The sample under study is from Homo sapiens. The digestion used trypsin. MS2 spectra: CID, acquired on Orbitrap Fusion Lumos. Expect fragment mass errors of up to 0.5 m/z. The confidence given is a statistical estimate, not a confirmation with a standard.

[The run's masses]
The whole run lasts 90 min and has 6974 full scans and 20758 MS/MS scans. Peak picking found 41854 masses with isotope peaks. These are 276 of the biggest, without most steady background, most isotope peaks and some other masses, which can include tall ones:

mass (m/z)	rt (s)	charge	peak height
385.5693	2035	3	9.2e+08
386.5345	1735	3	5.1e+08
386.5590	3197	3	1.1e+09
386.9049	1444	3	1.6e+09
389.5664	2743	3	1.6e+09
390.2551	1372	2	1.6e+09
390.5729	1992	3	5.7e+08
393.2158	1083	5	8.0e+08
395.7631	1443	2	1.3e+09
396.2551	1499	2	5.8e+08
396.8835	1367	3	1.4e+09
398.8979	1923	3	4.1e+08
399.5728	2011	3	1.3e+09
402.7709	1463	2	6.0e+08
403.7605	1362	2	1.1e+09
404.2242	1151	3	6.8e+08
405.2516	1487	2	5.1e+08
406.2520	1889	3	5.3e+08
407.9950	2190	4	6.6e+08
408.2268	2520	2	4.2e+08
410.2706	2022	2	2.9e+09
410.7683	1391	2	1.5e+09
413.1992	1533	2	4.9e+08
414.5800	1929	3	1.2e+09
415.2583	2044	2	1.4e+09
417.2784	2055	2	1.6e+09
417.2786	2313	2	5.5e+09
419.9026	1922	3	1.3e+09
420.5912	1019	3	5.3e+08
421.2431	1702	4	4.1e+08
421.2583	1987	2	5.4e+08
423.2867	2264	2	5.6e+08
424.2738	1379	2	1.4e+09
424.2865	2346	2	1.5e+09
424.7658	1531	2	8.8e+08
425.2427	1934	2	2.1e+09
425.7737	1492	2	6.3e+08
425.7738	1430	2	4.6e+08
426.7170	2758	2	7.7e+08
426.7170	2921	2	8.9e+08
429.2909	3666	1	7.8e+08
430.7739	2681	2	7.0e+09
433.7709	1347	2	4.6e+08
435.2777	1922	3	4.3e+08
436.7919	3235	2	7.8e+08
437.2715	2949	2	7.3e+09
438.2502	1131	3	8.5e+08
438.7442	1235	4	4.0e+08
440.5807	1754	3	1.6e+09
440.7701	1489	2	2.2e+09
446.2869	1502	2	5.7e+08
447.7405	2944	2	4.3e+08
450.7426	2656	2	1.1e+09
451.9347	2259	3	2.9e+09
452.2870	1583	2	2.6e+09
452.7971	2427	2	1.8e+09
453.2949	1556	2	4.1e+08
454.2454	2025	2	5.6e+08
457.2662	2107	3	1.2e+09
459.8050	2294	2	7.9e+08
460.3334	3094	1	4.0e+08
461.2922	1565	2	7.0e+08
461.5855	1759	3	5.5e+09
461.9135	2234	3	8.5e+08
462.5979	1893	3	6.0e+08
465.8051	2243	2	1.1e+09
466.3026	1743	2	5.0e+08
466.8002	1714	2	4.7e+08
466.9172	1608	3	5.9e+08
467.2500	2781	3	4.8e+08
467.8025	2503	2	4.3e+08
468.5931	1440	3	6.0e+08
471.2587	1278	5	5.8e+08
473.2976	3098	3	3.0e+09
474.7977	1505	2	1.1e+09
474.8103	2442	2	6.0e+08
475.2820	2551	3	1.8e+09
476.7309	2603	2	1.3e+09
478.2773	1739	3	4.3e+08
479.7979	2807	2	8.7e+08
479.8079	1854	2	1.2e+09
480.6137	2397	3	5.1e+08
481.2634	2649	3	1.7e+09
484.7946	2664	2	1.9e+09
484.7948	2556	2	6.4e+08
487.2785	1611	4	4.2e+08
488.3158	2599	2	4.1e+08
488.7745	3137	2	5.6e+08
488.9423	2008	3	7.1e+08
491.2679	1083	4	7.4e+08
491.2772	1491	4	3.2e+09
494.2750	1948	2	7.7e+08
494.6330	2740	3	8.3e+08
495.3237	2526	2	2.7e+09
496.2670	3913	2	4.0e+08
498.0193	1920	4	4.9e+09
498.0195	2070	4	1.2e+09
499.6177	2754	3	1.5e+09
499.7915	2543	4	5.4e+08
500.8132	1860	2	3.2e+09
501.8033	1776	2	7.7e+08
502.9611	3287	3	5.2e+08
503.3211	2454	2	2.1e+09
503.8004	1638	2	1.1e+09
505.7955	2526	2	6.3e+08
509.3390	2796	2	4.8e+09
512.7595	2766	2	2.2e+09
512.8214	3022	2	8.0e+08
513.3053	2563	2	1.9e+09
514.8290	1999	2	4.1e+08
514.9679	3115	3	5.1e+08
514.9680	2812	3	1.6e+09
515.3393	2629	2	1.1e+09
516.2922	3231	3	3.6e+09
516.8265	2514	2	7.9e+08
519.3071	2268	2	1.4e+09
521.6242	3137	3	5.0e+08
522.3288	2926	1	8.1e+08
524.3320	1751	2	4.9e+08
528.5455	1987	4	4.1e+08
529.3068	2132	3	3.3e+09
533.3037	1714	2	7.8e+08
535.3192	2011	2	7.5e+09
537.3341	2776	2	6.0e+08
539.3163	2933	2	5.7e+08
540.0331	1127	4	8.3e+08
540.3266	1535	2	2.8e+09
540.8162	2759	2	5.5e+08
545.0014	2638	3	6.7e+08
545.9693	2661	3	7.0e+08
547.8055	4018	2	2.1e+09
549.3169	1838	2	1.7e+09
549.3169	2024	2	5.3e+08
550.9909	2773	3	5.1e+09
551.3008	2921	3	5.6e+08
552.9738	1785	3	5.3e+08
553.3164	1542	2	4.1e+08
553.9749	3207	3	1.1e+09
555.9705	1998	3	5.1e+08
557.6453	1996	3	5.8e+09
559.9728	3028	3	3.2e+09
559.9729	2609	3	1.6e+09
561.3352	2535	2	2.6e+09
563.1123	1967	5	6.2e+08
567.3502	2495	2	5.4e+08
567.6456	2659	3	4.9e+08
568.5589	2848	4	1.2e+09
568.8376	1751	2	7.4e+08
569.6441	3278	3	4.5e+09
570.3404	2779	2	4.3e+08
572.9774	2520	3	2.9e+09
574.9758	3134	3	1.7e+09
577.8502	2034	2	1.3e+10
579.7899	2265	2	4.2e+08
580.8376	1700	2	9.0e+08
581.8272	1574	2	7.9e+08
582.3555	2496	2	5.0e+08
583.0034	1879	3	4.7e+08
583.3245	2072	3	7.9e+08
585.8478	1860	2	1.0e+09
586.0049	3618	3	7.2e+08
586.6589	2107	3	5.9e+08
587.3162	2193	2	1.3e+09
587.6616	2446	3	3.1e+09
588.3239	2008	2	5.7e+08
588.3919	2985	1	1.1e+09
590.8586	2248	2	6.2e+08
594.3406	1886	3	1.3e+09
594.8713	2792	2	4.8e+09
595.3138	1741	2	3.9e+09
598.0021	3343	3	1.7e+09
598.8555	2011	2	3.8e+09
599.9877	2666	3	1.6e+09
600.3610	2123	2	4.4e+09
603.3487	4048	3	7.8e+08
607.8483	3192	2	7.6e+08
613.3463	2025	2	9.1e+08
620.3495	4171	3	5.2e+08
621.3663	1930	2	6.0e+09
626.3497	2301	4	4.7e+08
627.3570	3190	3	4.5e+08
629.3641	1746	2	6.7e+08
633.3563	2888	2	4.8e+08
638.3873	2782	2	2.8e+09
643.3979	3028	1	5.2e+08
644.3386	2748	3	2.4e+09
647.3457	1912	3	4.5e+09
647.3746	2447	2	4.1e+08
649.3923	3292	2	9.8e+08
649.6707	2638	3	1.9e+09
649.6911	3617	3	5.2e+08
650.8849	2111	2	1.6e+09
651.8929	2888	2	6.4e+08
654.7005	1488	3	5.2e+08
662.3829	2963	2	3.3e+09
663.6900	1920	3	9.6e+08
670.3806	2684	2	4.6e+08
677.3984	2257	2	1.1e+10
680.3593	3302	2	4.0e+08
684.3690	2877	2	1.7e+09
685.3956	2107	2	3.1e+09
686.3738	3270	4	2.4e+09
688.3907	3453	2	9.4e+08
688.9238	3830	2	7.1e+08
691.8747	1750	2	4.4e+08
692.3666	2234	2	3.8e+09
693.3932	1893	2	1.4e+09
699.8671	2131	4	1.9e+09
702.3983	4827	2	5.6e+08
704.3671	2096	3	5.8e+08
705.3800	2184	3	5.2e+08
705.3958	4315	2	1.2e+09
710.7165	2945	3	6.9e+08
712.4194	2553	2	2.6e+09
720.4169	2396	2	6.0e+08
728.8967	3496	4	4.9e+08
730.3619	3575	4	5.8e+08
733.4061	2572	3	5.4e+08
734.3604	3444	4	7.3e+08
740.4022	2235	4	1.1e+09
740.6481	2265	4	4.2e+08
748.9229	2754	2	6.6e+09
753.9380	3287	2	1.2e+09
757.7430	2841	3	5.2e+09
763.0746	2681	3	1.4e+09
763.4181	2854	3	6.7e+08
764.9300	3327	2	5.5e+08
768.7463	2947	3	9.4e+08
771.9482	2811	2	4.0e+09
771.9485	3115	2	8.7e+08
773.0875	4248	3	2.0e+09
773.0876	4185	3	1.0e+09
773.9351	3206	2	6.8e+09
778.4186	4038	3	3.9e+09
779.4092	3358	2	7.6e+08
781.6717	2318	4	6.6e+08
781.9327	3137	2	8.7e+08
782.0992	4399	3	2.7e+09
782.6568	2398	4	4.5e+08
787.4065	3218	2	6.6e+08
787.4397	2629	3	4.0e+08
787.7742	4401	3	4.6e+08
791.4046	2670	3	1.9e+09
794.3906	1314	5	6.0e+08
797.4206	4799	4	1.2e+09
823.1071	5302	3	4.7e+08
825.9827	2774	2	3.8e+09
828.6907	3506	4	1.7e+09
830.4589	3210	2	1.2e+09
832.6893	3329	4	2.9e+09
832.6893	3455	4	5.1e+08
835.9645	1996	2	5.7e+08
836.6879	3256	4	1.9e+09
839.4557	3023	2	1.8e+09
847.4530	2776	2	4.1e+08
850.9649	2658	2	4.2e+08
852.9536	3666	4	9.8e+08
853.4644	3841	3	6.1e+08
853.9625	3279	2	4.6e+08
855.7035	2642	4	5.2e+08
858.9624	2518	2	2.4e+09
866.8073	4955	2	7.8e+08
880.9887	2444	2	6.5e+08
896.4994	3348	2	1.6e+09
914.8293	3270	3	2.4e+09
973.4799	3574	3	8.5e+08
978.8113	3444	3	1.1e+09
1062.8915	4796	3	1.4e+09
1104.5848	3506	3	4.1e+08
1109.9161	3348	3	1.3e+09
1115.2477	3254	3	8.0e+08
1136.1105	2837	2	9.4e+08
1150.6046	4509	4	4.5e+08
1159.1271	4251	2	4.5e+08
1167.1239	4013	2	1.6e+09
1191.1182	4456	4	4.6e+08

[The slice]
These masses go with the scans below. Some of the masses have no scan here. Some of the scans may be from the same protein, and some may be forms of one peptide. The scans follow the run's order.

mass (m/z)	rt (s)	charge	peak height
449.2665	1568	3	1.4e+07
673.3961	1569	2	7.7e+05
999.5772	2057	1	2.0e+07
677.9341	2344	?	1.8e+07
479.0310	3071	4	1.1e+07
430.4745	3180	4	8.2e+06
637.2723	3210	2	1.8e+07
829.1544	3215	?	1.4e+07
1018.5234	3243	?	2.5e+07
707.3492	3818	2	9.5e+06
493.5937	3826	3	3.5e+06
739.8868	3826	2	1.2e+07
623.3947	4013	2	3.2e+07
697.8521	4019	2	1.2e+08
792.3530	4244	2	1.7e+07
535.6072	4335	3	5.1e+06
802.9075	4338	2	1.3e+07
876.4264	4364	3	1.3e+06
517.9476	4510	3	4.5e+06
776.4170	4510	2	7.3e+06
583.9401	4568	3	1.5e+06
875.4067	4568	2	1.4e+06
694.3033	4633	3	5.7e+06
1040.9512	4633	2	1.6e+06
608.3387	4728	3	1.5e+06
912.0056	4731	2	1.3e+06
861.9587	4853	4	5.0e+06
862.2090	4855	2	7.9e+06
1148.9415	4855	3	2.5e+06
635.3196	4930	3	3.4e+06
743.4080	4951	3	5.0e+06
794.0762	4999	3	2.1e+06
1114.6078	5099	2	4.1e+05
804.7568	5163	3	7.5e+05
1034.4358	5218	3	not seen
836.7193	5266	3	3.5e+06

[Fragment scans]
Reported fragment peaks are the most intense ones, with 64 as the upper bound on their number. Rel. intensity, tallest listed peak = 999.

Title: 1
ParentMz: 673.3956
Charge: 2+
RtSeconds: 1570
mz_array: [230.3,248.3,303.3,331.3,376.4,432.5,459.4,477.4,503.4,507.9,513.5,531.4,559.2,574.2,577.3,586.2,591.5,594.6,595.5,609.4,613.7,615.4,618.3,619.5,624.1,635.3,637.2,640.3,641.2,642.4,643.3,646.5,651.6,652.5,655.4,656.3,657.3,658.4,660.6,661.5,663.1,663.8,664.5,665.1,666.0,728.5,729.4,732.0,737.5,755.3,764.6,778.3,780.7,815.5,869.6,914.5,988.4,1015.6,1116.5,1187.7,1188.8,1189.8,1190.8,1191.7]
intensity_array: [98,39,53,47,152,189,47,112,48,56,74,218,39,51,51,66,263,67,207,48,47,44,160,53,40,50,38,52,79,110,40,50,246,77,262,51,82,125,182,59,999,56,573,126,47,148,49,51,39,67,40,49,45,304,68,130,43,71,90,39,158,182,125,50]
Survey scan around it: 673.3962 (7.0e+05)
Match: (+229.16)-TTVSHNTK(+229.16) - very strong, 99%
Source protein: NADH-cytochrome b5 reductase 1 (CYB5R1, Q9UHQ9)
Interpreted peaks:
303.3  a1
331.3  b1
376.4  y1
432.5  b2
459.4  y2-H2O
477.4  y2
503.4  a3
513.5  b3-H2O
531.4  b3
591.5  y3
618.3  b4
619.5  b4+i
664.5  prec-H2O²⁺
728.5  y4
729.4  y4+i
737.5  b5-H2O
755.3  b5
815.5  y5
869.6  b6
914.5  y6
1015.6  y7

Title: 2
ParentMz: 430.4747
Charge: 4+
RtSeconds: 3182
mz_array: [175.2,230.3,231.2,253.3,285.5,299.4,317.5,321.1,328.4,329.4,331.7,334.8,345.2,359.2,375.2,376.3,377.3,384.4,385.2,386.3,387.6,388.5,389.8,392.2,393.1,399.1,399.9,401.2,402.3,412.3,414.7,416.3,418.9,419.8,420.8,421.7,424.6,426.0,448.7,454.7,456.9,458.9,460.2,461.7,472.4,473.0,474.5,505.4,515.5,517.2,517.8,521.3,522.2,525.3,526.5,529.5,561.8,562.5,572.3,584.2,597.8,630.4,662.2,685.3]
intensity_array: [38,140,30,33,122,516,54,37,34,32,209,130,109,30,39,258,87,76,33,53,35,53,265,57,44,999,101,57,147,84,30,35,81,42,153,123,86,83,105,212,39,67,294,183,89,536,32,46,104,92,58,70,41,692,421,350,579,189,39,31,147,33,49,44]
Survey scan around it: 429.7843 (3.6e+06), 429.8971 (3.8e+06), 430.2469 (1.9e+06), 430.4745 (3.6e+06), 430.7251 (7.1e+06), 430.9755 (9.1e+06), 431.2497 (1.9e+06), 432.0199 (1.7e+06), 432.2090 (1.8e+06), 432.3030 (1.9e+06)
Match: (+229.16)-TEHAEFLHC(+45.99)K(+229.16) - very strong, 99%
Source protein: Dynamin-2 (DNM2, P50570)
Interpreted peaks:
299.4  b3²⁺
331.7  y3²⁺
334.8  b4²⁺
376.3  y1
377.3  y1+i
399.1  b8³⁺ or b5²⁺
420.8  y8³⁺
426.0  prec-H2O⁴⁺
460.2  b2
461.7  y5²⁺
473.0  b6²⁺
525.3  y2
529.5  b7²⁺
561.8  y7²⁺
597.8  b8²⁺
630.4  y8²⁺

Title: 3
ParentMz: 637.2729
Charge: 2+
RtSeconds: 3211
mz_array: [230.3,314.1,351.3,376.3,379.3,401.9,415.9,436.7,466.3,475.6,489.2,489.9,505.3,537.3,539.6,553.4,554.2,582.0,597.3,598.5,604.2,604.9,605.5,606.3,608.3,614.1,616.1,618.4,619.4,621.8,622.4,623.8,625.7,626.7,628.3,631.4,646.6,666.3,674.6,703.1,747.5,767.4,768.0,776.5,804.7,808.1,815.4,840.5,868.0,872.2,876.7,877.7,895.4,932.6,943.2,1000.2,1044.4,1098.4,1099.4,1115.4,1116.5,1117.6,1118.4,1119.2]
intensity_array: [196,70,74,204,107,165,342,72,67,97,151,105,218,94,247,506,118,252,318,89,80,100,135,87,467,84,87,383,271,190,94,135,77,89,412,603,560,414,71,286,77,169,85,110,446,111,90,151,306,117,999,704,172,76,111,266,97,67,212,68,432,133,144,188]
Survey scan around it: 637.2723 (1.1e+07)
Match: (+229.16)-C(+45.99)SAEC(+45.99)GAGVR - very strong, 99%
Source protein: Thrombospondin type-1 domain-containing protein 4 (THSD4, Q6ZMP0)
Interpreted peaks:
230.3  y5²⁺
314.1  y3-NH3
351.3  a1
379.3  b1
466.3  b2
537.3  b3
608.3  y6
628.3  prec-H2O²⁺
666.3  b4
808.1  y8
815.4  b5
872.2  b6
895.4  y9
943.2  b7
1000.2  b8
1099.4  b9

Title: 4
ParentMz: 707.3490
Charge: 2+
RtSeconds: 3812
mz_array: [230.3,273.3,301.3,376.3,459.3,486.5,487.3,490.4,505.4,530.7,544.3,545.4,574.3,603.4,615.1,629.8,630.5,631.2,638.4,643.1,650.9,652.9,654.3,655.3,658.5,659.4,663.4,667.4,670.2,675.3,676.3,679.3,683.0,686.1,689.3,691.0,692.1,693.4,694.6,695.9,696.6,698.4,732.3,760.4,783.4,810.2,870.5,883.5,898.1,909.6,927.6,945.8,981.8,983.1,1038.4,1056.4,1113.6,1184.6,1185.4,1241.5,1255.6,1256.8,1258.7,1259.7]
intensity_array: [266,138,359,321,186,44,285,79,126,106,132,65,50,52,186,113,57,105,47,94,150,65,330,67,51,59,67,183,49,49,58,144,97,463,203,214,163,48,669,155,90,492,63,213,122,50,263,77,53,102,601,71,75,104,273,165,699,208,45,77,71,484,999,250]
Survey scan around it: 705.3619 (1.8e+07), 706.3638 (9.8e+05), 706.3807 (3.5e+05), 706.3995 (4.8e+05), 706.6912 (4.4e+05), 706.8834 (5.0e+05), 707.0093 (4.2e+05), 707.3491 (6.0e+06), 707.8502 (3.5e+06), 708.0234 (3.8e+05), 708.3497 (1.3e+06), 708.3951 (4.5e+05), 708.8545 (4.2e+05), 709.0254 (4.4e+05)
Match: (+229.16)-AWGSEC(+45.99)EK(+229.16) - very strong, 99%
Source protein: Latent-transforming growth factor beta-binding protein 2 (LTBP2, Q14767)
Interpreted peaks:
273.3  a1
301.3  b1
376.3  y1
459.3  a2
487.3  b2
505.4  y2
544.3  b3
603.4  a4
631.2  b4
654.3  y3
655.3  y3+i
698.4  prec-H2O²⁺
760.4  b5
783.4  y4
870.5  y5
927.6  y6
1038.4  b7
1113.6  y7

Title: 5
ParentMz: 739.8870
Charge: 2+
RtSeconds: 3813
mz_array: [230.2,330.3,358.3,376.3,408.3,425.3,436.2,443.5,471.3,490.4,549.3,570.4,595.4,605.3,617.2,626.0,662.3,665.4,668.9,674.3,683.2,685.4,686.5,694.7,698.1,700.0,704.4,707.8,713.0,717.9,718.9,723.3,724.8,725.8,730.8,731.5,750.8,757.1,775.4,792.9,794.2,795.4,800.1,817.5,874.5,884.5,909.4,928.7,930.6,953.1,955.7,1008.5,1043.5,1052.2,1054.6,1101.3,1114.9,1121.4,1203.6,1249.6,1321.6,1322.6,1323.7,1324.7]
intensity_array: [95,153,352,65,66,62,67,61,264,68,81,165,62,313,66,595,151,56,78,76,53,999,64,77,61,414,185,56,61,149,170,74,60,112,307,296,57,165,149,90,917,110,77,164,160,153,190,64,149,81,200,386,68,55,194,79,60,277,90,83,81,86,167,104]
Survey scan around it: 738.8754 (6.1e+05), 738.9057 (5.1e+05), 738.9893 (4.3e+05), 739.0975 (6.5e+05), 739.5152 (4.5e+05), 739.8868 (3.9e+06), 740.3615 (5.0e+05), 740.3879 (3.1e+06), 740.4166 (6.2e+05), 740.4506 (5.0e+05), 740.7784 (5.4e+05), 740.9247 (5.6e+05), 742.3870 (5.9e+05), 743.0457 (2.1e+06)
Match: (+229.16)-QIVDAQAVC(+45.99)TR - very strong, 99%
Source protein: Protein PML (PML, P29590)
Interpreted peaks:
330.3  a1
358.3  b1
425.3  y3
471.3  b2
570.4  b3
685.4  b4
686.5  b4+i
723.3  y6
730.8  prec-H2O²⁺
794.2  y7
795.4  y7+i
884.5  b6
909.4  y8
1008.5  y9
1054.6  b8
1121.4  y10
1203.6  b9

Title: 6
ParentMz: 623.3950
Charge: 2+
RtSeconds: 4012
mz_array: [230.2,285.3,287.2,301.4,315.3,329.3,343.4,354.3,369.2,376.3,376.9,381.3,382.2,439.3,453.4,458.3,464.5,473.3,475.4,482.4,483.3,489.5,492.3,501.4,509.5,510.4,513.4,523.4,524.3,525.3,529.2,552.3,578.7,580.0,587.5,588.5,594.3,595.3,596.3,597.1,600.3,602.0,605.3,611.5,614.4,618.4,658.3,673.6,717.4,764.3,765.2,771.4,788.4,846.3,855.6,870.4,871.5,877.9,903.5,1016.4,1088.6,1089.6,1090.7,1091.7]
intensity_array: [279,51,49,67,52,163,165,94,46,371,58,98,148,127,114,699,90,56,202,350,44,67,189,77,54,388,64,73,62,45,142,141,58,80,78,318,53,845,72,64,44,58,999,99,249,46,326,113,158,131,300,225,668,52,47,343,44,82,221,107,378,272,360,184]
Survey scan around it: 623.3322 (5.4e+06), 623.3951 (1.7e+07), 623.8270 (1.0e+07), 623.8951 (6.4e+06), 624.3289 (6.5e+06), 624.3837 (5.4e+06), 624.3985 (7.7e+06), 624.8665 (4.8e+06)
Match: (+229.16)-LDAELVK(+229.16) - very strong, 98%
Source protein: Charged multivesicular body protein 5 (CHMP5, Q9NZZ3)
Interpreted peaks:
315.3  a1
343.4  b1
376.3  y1
458.3  b2
475.4  y2
501.4  a3
529.2  b3
588.5  y3
614.4  prec-H2O²⁺
658.3  b4
717.4  y4
771.4  b5
788.4  y5
870.4  b6
871.5  b6+i
903.5  y6

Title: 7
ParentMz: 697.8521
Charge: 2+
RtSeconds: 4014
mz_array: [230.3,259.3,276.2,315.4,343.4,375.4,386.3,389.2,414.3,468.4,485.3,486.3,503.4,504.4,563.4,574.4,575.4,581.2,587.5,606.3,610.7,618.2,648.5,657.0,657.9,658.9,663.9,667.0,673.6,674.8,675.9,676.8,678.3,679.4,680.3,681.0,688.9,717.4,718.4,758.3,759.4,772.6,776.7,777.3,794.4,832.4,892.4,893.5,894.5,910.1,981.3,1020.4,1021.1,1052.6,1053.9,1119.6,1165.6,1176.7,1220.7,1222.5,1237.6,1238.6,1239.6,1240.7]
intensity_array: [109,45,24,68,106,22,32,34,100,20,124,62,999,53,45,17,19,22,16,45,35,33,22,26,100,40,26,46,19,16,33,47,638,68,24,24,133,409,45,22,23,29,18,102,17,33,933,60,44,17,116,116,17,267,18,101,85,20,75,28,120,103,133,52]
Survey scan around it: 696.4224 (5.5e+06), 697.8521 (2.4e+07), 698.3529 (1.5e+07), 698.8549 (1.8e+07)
Match: (+229.16)-LAC(+45.99)DVDQVTR - very strong, 99%
Source protein: DNA-dependent protein kinase catalytic subunit (PRKDC, P78527)
Interpreted peaks:
259.3  y2-NH3
276.2  y2
315.4  a1
343.4  b1
375.4  y3
386.3  a2
414.3  b2
485.3  y4-H2O
503.4  y4
504.4  y4+i
563.4  b3
618.2  y5
678.3  b4
679.4  b4+i
688.9  prec-H2O²⁺
717.4  y6
718.4  y6+i
759.4  b5-H2O
777.3  b5
832.4  y7
892.4  b6
893.5  b6+i
981.3  y8
1020.4  b7
1052.6  y9
1119.6  b8
1220.7  b9

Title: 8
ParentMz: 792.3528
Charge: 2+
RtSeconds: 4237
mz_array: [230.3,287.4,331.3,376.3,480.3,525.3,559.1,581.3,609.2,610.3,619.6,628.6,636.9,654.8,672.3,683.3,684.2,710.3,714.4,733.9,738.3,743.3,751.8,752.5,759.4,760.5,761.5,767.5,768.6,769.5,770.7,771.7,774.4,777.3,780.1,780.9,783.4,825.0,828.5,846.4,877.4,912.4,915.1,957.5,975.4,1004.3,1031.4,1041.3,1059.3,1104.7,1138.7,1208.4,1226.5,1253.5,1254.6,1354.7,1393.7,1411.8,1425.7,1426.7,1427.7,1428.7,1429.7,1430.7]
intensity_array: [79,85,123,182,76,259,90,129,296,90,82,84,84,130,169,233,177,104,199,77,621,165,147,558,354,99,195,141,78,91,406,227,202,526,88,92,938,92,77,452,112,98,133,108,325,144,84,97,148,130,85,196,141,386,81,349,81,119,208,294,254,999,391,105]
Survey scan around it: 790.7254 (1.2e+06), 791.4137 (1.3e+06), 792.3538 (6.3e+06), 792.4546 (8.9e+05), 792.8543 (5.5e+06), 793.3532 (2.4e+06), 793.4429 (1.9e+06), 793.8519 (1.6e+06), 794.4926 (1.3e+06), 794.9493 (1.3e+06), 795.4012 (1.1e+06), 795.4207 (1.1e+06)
Match: (+229.16)-TC(+45.99)EESSFC(+45.99)K(+229.16) - very strong, 99%
Source protein: Neutral alpha-glucosidase AB (GANAB, Q14697)
Interpreted peaks:
331.3  b1
376.3  y1
480.3  b2
525.3  y2
581.3  a3
609.2  b3
610.3  b3+i
672.3  y3
710.3  a4
738.3  b4
759.4  y4
760.5  y4+i
783.4  prec-H2O²⁺
828.5  y5-H2O
846.4  y5
912.4  b6
975.4  y6
1031.4  a7
1059.3  b7
1208.4  b8
1253.5  y8
1254.6  y8+i

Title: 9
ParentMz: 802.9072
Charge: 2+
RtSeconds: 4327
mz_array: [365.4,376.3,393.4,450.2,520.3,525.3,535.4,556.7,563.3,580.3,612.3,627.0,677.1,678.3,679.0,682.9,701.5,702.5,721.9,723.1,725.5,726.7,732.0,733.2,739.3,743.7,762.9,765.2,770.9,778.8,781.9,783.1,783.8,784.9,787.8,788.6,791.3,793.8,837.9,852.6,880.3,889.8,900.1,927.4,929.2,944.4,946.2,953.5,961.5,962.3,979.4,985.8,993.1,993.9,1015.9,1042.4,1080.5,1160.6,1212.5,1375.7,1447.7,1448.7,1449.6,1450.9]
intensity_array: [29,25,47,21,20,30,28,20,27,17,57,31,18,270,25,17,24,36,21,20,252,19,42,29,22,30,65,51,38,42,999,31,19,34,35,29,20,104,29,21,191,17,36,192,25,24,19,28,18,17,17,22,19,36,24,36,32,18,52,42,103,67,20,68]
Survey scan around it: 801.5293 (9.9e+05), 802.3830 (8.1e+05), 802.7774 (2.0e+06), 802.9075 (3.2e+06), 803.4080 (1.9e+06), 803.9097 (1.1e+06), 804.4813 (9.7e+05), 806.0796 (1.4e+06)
Match: (+229.16)-YGLDSDLSC(+45.99)K(+229.16) - very strong, 99%
Source protein: Pigment epithelium-derived factor (SERPINF1, P36955)
Interpreted peaks:
376.3  y1
450.2  b2
525.3  y2
535.4  a3
563.3  b3
612.3  y3
678.3  b4
725.5  y4
793.8  prec-H2O²⁺
880.3  b6
927.4  y6
1042.4  y7
1080.5  b8
1212.5  y9

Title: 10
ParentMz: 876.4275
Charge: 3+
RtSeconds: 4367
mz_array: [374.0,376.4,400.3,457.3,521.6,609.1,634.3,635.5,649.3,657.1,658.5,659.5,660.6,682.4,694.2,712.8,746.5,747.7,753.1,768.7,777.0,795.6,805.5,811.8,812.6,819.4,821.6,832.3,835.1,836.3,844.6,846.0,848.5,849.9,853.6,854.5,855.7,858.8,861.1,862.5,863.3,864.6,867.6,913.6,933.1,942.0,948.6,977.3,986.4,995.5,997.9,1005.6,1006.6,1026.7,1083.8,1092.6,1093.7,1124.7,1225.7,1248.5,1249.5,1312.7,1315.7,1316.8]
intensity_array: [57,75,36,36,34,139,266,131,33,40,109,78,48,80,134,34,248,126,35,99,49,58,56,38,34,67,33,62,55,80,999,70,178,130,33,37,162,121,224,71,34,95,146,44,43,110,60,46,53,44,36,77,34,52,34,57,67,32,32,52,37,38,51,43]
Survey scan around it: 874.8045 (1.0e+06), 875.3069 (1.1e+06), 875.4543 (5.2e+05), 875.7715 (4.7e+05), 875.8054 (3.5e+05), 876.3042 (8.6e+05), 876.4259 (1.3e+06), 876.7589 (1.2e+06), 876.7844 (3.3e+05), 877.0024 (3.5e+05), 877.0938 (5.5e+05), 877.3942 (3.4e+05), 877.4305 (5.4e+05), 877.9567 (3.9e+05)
Match: (+229.16)-QYLPGNEQGVAC(+45.99)SGSDPSWK(+229.16) - very strong, 99%
Source protein: Probable cytosolic iron-sulfur protein assembly protein CIAO1 (CIAO1, O76071)
Interpreted peaks:
376.4  y1
609.1  b9²⁺
634.3  b3
635.5  b3+i
658.5  b10²⁺
694.2  b11²⁺
746.5  y4
747.7  y4+i
768.7  b12²⁺
844.6  y5-NH3
948.6  y6
1005.6  y7
1006.6  y7+i
1092.6  y8
1312.7  y10
1315.7  b10
1316.8  b10+i

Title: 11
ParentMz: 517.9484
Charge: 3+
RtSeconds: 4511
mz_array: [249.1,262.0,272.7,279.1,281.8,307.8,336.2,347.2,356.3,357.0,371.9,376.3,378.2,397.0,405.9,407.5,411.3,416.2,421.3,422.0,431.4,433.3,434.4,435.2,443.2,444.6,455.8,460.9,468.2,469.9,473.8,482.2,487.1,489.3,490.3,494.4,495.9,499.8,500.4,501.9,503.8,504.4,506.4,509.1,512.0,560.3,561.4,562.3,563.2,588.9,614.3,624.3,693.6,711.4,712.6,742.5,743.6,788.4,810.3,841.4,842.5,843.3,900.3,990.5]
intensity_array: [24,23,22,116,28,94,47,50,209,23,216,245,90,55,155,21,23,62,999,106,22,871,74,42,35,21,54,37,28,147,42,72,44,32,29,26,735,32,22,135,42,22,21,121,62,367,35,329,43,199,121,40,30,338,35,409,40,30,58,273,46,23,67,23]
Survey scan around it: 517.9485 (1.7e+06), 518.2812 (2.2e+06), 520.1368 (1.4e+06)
Match: (+229.16)-ADVVQVC(+45.99)EGK(+229.16) - very strong, 99%
Source protein: Cytoplasmic dynein 1 heavy chain 1 (DYNC1H1, Q14204)
Interpreted peaks:
307.8  b4²⁺
356.3  y4²⁺
371.9  b5²⁺
376.3  y1
405.9  y5²⁺
416.2  b2
421.3  b6²⁺
433.3  y2
434.4  y2+i
469.9  y6²⁺
495.9  b7²⁺
560.3  b8²⁺
562.3  y3
563.2  y3+i
588.9  b9²⁺
614.3  b4
711.4  y4
742.5  b5
743.6  b5+i
841.4  b6
842.5  b6+i
990.5  b7

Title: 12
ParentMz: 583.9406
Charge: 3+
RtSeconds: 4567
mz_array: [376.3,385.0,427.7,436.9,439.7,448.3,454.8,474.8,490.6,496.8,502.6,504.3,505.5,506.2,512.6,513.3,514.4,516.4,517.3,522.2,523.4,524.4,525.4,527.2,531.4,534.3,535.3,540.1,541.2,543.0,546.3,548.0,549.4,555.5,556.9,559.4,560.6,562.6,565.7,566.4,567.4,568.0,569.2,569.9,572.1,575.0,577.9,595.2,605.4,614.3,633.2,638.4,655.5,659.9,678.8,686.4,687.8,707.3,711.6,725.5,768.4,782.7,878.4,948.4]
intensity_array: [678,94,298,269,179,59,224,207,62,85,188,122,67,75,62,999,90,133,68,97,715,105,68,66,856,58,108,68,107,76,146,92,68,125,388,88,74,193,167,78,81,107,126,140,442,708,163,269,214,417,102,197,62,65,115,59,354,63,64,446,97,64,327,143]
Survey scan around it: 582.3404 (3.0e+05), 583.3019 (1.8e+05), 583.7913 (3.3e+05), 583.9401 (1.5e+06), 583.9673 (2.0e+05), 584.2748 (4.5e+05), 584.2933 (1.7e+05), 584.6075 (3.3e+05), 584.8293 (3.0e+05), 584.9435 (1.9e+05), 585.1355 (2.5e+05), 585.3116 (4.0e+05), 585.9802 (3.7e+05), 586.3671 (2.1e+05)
Match: (+229.16)-EC(+45.99)SPWM(+15.99)SDFK(+229.16) - very strong, 99%
Source protein: DNA-dependent protein kinase catalytic subunit (PRKDC, P78527)
Interpreted peaks:
376.3  y1
436.9  y5²⁺
439.7  b5²⁺
504.3  b6-H2O²⁺
513.3  b6²⁺
523.4  y2
524.4  y2+i
556.9  b7²⁺
595.2  b3
605.4  b8-H2O²⁺
614.3  b8²⁺
638.4  y3
678.8  b9-H2O²⁺
687.8  b9²⁺
707.3  y4-H2O
725.5  y4
878.4  b5

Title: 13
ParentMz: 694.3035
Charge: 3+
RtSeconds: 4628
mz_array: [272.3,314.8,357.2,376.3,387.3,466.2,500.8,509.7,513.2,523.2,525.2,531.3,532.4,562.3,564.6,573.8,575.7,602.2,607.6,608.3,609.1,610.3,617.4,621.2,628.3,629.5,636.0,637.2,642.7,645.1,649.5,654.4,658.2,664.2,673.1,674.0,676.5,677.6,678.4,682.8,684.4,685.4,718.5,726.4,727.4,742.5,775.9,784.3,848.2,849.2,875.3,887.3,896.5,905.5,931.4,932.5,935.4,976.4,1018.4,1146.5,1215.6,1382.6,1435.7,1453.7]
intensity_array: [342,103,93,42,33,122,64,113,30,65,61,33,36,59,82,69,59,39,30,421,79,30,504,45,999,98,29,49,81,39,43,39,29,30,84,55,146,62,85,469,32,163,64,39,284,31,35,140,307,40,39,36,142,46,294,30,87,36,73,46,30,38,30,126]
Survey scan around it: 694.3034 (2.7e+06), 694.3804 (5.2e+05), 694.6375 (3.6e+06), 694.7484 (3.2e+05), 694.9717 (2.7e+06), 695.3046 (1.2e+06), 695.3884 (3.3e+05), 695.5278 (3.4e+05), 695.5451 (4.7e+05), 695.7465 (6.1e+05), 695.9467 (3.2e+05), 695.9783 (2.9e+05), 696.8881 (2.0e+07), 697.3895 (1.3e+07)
Match: (+229.16)-FDEYFSQSC(+45.99)APGSDPR - very strong, 99%
Source protein: Lactotransferrin (LTF, P02788)
Interpreted peaks:
272.3  y2
314.8  y6²⁺
387.3  y3
466.2  b5²⁺
509.7  b6²⁺
513.2  y5-H2O
523.2  y10-H2O²⁺
531.3  y5
532.4  y10²⁺
575.7  y11²⁺
608.3  b8-H2O²⁺
617.4  b8²⁺
621.2  b3
628.3  y6
629.5  y6+i
682.8  b9-H2O²⁺
727.4  b10²⁺
775.9  b11²⁺
784.3  b4
848.2  b13²⁺ or y8
896.5  b14-H2O²⁺
905.5  b14²⁺
931.4  b5
932.5  b5+i
935.4  y9
1018.4  b6
1146.5  b7
1215.6  b8-H2O
1382.6  b9
1453.7  b10

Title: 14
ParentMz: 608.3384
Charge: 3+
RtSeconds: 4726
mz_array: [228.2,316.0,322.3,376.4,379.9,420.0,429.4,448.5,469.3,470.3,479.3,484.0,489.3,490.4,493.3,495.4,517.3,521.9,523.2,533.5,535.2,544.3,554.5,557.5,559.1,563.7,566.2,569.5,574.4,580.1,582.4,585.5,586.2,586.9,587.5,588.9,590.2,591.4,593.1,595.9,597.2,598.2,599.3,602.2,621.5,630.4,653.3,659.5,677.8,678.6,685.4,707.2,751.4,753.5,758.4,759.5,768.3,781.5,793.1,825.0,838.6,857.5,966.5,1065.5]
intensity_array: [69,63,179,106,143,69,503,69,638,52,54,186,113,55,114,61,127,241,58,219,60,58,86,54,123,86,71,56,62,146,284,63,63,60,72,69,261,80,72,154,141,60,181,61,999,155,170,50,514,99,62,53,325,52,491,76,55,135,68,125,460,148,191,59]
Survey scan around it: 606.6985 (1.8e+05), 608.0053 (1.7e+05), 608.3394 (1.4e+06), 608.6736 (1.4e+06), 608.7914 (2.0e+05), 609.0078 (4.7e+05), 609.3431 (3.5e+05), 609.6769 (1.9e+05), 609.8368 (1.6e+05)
Match: (+229.16)-EGTIQVQGQALFFR - very strong, 99%
Source protein: Putative protein-lysine deacylase ABHD14B (ABHD14B, Q96IU4)
Interpreted peaks:
322.3  y2
379.9  b5²⁺
429.4  b6²⁺
469.3  y3
470.3  y3+i
484.0  y8²⁺
489.3  a3
493.3  b7²⁺
517.3  b3
521.9  b8²⁺
533.5  y9²⁺
582.4  y4
597.2  y10²⁺
621.5  b10²⁺
630.4  b4
653.3  y5
677.8  b11²⁺
751.4  b12²⁺
758.4  b5
759.5  b5+i
781.5  y6
825.0  b13²⁺
838.6  y7
857.5  b6
966.5  y8
1065.5  y9

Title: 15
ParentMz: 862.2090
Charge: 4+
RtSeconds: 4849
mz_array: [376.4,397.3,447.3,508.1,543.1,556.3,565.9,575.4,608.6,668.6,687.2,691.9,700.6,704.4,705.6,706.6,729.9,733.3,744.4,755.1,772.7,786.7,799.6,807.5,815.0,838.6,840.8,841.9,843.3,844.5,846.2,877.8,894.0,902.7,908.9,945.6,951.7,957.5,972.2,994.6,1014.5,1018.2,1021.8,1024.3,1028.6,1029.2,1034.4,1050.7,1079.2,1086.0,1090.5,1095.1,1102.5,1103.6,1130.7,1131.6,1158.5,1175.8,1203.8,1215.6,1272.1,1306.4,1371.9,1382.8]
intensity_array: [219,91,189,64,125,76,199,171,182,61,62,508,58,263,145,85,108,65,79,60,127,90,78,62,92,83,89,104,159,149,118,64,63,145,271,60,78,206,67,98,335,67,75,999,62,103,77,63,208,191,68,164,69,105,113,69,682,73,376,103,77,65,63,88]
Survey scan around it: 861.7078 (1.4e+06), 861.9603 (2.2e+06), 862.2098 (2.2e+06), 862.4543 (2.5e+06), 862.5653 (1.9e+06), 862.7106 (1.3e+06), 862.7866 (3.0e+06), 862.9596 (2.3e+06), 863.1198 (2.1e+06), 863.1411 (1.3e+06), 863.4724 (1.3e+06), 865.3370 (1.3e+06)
Match: (+229.16)-IQIASESSGIPERPC(+45.99)VLTGTPESIEQAK(+229.16) picked at isotope +1 - strong, 90%
Source protein: Far upstream element-binding protein 3 (FUBP3, Q96I24)
Interpreted peaks:
376.4  y1
447.3  y2
565.9  y8²⁺
575.4  y3
608.6  b10²⁺
704.4  y4
705.6  y4+i
972.2  b16²⁺
1079.2  b18²⁺
1102.5  b9
1130.7  y8
1131.6  y8+i
1158.5  b20²⁺
1215.6  b10

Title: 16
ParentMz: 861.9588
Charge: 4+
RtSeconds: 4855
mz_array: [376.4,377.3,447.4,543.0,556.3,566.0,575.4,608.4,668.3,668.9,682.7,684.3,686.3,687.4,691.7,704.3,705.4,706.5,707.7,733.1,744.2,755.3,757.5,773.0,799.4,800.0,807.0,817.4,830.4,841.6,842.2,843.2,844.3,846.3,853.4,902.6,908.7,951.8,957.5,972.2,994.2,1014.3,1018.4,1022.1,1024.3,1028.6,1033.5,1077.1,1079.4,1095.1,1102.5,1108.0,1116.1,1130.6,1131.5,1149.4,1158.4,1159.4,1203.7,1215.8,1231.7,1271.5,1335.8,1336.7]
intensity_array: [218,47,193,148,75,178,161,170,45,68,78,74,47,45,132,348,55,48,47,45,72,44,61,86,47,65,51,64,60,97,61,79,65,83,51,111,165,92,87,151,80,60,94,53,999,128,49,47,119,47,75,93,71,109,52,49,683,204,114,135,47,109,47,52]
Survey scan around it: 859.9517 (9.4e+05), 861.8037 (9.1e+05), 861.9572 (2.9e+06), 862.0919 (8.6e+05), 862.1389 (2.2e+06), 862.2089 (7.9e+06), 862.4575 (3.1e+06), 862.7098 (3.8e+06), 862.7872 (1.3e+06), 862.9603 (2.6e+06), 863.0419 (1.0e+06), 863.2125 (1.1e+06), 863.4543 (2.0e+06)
Match: (+229.16)-IQIASESSGIPERPC(+45.99)VLTGTPESIEQAK(+229.16) - very strong, 99%
Source protein: Far upstream element-binding protein 3 (FUBP3, Q96I24)
Interpreted peaks:
376.4  y1
377.3  y1+i
447.4  y2
566.0  y8²⁺
575.4  y3
608.4  b10²⁺
704.3  y4
705.4  y4+i
817.4  y5
972.2  b16²⁺
1028.6  b17²⁺ or b8-NH3
1033.5  y7
1079.4  b18²⁺
1102.5  b9
1108.0  b19²⁺
1130.6  y8
1131.5  y8+i
1158.4  b20²⁺
1215.8  b10
1231.7  y9
1271.5  b22²⁺

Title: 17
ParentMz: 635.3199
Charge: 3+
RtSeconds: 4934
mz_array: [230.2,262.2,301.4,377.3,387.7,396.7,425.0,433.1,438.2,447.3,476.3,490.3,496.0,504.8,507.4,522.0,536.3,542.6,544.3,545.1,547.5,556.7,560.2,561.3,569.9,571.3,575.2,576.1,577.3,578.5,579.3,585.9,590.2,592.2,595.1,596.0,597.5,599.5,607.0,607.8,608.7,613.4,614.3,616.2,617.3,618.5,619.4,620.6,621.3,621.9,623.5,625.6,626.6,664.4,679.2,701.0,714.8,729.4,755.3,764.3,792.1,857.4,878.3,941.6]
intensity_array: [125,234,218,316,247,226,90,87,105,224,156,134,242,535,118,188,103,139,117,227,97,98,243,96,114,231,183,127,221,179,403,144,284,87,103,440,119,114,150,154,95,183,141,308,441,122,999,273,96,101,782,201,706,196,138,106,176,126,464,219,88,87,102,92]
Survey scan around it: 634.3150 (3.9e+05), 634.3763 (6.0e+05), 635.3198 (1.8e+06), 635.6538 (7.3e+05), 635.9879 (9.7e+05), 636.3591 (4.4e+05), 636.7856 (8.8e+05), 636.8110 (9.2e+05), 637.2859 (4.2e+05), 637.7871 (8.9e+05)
Match: (+229.16)-APPPSLTDC(+45.99)IGTVDSR - very strong, 99%
Source protein: Charged multivesicular body protein 5 (CHMP5, Q9NZZ3)
Interpreted peaks:
262.2  y2
301.4  b1
377.3  y3
476.3  y4
504.8  b8²⁺
556.7  y10²⁺
577.3  y5
579.3  b9²⁺
613.4  y11²⁺
664.4  b11²⁺

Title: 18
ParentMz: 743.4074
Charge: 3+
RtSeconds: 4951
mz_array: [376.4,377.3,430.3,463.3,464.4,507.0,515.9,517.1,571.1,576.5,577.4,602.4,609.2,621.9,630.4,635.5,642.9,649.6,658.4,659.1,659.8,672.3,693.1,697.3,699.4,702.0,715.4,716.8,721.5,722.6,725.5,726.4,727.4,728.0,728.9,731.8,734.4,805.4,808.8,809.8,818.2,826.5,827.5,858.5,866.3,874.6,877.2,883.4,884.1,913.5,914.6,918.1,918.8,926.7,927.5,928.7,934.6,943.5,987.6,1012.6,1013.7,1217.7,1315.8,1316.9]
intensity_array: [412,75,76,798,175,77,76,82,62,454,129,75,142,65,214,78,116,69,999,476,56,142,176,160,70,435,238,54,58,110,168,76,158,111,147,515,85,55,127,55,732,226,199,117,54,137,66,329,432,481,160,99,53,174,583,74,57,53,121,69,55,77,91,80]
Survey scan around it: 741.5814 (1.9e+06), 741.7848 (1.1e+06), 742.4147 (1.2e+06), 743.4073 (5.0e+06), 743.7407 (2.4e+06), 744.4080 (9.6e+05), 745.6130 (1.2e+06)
Match: (+229.16)-TVSLLDENN(+0.98)VSSYLSK(+229.16) - weak, 50% / (+229.16)-TVSLLDEN(+0.98)NVSSYLSK(+229.16) - weak, 45%
Localization is not certain.
Source protein: DNA-dependent protein kinase catalytic subunit (PRKDC, P78527)
Interpreted peaks for the leading candidate:
376.4  y1
377.3  y1+i
430.3  b2
463.3  y2
464.4  y2+i
507.0  y7²⁺
576.5  y3
577.4  y3+i
609.2  b9²⁺
630.4  b4
649.6  b10-H2O²⁺
658.4  b10²⁺
693.1  b11-H2O²⁺
702.0  b11²⁺
721.5  y4-H2O
722.6  y4-NH3
725.5  b5-H2O
726.4  b5-H2O+i
734.4  y11-H2O²⁺
818.2  b13-H2O²⁺
826.5  y5
858.5  b6
874.6  b14-H2O²⁺
883.4  b14²⁺
913.5  y6
914.6  y6+i
918.1  b15-H2O²⁺
927.5  b15²⁺
987.6  b7
1012.6  y7
1013.7  y7+i
1315.8  b10
1316.9  b10+i

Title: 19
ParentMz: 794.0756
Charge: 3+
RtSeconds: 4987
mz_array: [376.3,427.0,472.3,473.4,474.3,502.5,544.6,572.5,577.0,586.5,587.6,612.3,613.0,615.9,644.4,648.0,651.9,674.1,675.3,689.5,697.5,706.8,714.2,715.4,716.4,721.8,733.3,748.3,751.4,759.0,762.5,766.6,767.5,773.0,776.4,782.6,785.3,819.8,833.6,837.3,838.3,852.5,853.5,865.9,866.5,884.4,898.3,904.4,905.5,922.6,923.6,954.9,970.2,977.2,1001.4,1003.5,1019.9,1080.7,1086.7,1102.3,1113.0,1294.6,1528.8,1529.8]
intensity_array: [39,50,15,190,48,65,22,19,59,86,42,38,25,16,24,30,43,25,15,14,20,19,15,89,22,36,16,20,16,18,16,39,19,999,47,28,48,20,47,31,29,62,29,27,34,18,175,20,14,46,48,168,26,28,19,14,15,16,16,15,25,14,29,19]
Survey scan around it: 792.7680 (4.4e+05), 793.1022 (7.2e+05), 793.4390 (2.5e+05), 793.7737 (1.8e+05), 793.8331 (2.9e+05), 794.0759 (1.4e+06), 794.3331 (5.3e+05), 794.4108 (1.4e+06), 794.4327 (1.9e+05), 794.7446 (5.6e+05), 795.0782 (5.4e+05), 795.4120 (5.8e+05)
Match: (+229.16)-IEGDM(+15.99)IVC(+45.99)AAYAHELPK(+229.16) - very strong, 99%
Source protein: Large ribosomal subunit protein uL18 (RPL5, P46777)
Interpreted peaks:
376.3  y1
427.0  y5²⁺
473.4  y2
474.3  y2+i
577.0  b8²⁺
586.5  y3
587.6  y3+i
644.4  b4
648.0  b10²⁺
715.4  y4
716.4  y4+i
833.6  b13²⁺
852.5  y5
853.5  y5+i
898.3  b14²⁺
923.6  y6
954.9  y15²⁺ or b15²⁺
1294.6  b10
1528.8  b12
1529.8  b12+i

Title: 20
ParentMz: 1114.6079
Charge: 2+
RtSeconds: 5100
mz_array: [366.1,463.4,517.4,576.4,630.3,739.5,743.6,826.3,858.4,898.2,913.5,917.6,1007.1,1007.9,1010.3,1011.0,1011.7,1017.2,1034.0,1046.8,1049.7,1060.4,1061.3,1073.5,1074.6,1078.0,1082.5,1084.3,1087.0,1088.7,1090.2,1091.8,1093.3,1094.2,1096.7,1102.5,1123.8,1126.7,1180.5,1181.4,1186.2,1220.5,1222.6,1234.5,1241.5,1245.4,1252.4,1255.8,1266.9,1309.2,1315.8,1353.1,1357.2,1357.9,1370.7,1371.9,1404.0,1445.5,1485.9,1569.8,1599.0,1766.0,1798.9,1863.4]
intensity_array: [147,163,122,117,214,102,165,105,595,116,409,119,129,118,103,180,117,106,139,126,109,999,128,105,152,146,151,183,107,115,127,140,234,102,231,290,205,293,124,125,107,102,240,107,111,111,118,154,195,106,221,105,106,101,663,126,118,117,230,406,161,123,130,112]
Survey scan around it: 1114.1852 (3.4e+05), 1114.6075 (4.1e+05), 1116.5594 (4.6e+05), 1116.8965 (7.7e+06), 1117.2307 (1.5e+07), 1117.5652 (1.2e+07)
Match: (+229.16)-TVSLLDEN(+0.98)NVSSYLSK(+229.16) - very strong, 99%
Source protein: DNA-dependent protein kinase catalytic subunit (PRKDC, P78527)
Interpreted peaks:
463.4  y2
517.4  b3
576.4  y3
630.3  b4
739.5  y4
743.6  b5
858.4  b6
913.5  y6
1126.7  y8
1241.5  y9
1315.8  b10
1370.7  y10
1485.9  y11
1599.0  y12
1766.0  b14
1798.9  y14

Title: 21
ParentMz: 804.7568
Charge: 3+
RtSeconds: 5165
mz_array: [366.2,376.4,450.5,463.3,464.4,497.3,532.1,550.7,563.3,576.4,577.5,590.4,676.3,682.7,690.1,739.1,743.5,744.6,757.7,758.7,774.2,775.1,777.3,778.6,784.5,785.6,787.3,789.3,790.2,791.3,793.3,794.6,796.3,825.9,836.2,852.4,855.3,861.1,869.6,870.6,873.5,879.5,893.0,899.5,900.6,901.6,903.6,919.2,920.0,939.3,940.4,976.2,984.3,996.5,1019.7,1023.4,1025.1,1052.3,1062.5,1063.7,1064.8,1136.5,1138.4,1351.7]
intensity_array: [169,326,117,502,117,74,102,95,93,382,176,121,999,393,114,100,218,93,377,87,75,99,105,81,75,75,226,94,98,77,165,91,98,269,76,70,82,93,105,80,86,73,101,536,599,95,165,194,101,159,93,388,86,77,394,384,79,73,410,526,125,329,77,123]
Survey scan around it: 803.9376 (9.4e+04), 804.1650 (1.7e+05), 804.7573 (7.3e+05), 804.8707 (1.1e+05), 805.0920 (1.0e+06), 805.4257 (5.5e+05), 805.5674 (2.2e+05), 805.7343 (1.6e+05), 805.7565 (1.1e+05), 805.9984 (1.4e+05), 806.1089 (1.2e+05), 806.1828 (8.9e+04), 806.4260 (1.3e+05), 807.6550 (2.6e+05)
Match: (+229.16)-AESLIGVYPEQGDC(+45.99)VISK(+229.16) - very strong, 99%
Source protein: Structural maintenance of chromosomes protein 1A (SMC1A, Q14683)
Interpreted peaks:
376.4  y1
463.3  y2
464.4  y2+i
576.4  y3
577.5  y3+i
676.3  y10²⁺
743.5  b5
744.6  b5+i
757.7  y11²⁺
869.6  b14²⁺
899.5  b7
919.2  b15²⁺
939.3  y6
940.4  y6+i
996.5  y7
1062.5  b8

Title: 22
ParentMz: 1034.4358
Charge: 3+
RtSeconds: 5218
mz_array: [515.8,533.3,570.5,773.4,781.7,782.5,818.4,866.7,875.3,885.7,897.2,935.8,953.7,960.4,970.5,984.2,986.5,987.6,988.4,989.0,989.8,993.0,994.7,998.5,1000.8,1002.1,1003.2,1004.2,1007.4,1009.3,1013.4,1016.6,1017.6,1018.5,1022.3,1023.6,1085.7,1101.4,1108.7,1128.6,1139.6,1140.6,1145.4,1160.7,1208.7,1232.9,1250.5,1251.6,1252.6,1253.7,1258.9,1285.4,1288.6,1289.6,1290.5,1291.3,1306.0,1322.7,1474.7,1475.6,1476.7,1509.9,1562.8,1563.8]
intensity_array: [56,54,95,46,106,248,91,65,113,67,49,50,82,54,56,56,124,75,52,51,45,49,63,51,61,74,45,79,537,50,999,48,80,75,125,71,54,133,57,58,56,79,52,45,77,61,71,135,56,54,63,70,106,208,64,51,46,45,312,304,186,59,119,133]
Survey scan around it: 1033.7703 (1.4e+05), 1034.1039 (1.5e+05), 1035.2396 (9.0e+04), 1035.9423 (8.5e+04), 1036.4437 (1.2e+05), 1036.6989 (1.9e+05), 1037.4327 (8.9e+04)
Match: no confident match

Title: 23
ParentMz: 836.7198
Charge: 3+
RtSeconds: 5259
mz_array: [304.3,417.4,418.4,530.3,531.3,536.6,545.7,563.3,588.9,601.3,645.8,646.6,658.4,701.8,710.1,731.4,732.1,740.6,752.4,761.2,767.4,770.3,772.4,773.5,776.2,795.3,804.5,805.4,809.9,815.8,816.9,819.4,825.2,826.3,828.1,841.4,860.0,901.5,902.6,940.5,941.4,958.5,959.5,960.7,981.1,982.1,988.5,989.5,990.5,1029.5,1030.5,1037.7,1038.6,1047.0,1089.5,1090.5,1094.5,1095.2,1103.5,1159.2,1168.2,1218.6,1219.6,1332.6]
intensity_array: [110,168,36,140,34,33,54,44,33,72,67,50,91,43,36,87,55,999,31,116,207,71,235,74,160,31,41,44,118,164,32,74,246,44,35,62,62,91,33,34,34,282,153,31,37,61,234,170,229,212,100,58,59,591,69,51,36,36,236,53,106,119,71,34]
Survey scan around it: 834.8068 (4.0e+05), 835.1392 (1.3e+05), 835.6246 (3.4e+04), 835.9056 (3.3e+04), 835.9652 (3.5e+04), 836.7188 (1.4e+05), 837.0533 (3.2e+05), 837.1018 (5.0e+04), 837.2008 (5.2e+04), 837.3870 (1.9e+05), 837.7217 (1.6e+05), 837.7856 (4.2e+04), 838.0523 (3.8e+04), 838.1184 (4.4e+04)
Match: (+229.16)-LC(+45.99)YDAFTENM(+15.99)AGENQLLER - very strong, 99%
Source protein: DNA-dependent protein kinase catalytic subunit (PRKDC, P78527)
Interpreted peaks:
304.3  y2
417.4  y3
418.4  y3+i
530.3  y4
531.3  y4+i
588.9  y10²⁺
645.8  y11²⁺
658.4  y5
731.4  b10-H2O²⁺
740.6  b10²⁺
761.2  y13²⁺
770.3  b4
772.4  y6
773.5  y6+i
776.2  b11²⁺
795.3  b12-H2O²⁺
804.5  b12²⁺
841.4  b5
860.0  b13-H2O²⁺
901.5  y7
902.6  y7+i
940.5  y8-H2O
958.5  y8
959.5  y8+i
988.5  b6
989.5  b6+i
1029.5  y9
1030.5  y9+i
1089.5  b7
1090.5  b7+i
1218.6  b8
1219.6  b8+i
1332.6  b9

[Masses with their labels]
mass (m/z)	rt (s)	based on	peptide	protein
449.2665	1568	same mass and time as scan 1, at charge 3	(+229.16)-TTVSHNTK(+229.16)	CYB5R1
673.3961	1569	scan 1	(+229.16)-TTVSHNTK(+229.16)	CYB5R1
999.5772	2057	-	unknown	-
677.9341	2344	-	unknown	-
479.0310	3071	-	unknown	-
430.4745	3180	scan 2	(+229.16)-TEHAEFLHC(+45.99)K(+229.16)	DNM2
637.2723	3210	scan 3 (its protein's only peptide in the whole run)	(+229.16)-C(+45.99)SAEC(+45.99)GAGVR	THSD4 (rests on one peptide)
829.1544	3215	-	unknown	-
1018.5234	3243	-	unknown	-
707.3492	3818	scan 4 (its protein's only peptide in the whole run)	(+229.16)-AWGSEC(+45.99)EK(+229.16)	LTBP2 (rests on one peptide)
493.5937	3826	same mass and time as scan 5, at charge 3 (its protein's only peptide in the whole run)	(+229.16)-QIVDAQAVC(+45.99)TR	PML (rests on one peptide)
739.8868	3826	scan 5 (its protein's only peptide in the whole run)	(+229.16)-QIVDAQAVC(+45.99)TR	PML (rests on one peptide)
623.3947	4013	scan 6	(+229.16)-LDAELVK(+229.16)	CHMP5
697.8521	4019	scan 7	(+229.16)-LAC(+45.99)DVDQVTR	PRKDC
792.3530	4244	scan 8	(+229.16)-TC(+45.99)EESSFC(+45.99)K(+229.16)	GANAB
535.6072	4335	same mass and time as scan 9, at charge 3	(+229.16)-YGLDSDLSC(+45.99)K(+229.16)	SERPINF1
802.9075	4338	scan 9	(+229.16)-YGLDSDLSC(+45.99)K(+229.16)	SERPINF1
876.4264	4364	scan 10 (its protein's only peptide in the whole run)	(+229.16)-QYLPGNEQGVAC(+45.99)SGSDPSWK(+229.16)	CIAO1 (rests on one peptide)
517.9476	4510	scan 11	(+229.16)-ADVVQVC(+45.99)EGK(+229.16)	DYNC1H1
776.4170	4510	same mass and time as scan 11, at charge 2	(+229.16)-ADVVQVC(+45.99)EGK(+229.16)	DYNC1H1
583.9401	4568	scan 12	(+229.16)-EC(+45.99)SPWM(+15.99)SDFK(+229.16)	PRKDC
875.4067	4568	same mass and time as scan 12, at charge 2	(+229.16)-EC(+45.99)SPWM(+15.99)SDFK(+229.16)	PRKDC
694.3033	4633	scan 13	(+229.16)-FDEYFSQSC(+45.99)APGSDPR	LTF
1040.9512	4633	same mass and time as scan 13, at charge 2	(+229.16)-FDEYFSQSC(+45.99)APGSDPR	LTF
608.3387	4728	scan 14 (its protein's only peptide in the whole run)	(+229.16)-EGTIQVQGQALFFR	ABHD14B (rests on one peptide)
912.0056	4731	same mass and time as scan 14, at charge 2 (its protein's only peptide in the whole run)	(+229.16)-EGTIQVQGQALFFR	ABHD14B (rests on one peptide)
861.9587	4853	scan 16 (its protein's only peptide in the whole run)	(+229.16)-IQIASESSGIPERPC(+45.99)VLTGTPESIEQAK(+229.16)	FUBP3 (rests on one peptide)
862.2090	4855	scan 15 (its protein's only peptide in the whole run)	(+229.16)-IQIASESSGIPERPC(+45.99)VLTGTPESIEQAK(+229.16) picked at isotope +1	FUBP3 (rests on one peptide)
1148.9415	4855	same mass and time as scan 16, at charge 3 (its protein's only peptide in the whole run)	(+229.16)-IQIASESSGIPERPC(+45.99)VLTGTPESIEQAK(+229.16)	FUBP3 (rests on one peptide)
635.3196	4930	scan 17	(+229.16)-APPPSLTDC(+45.99)IGTVDSR	CHMP5
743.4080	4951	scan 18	(+229.16)-TVSLLDENN(+0.98)VSSYLSK(+229.16) (site uncertain)	PRKDC
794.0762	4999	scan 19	(+229.16)-IEGDM(+15.99)IVC(+45.99)AAYAHELPK(+229.16)	RPL5
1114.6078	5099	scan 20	(+229.16)-TVSLLDEN(+0.98)NVSSYLSK(+229.16)	PRKDC
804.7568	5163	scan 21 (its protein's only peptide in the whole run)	(+229.16)-AESLIGVYPEQGDC(+45.99)VISK(+229.16)	SMC1A (rests on one peptide)
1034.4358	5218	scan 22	unknown	-
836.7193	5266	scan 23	(+229.16)-LC(+45.99)YDAFTENM(+15.99)AGENQLLER	PRKDC

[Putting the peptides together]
- Scans 6 and 17: 2 peptides of Charged multivesicular body protein 5 (CHMP5, Q9NZZ3). These scans cover residues 12-27 and 38-44 of its 219 residues.
- Scans 7, 12, 18, 20 and 23: 4 peptides of DNA-dependent protein kinase catalytic subunit (PRKDC, P78527). These scans cover residues 972-981, 1918-1936, 3303-3318 and 3682-3691 of its 4128 residues.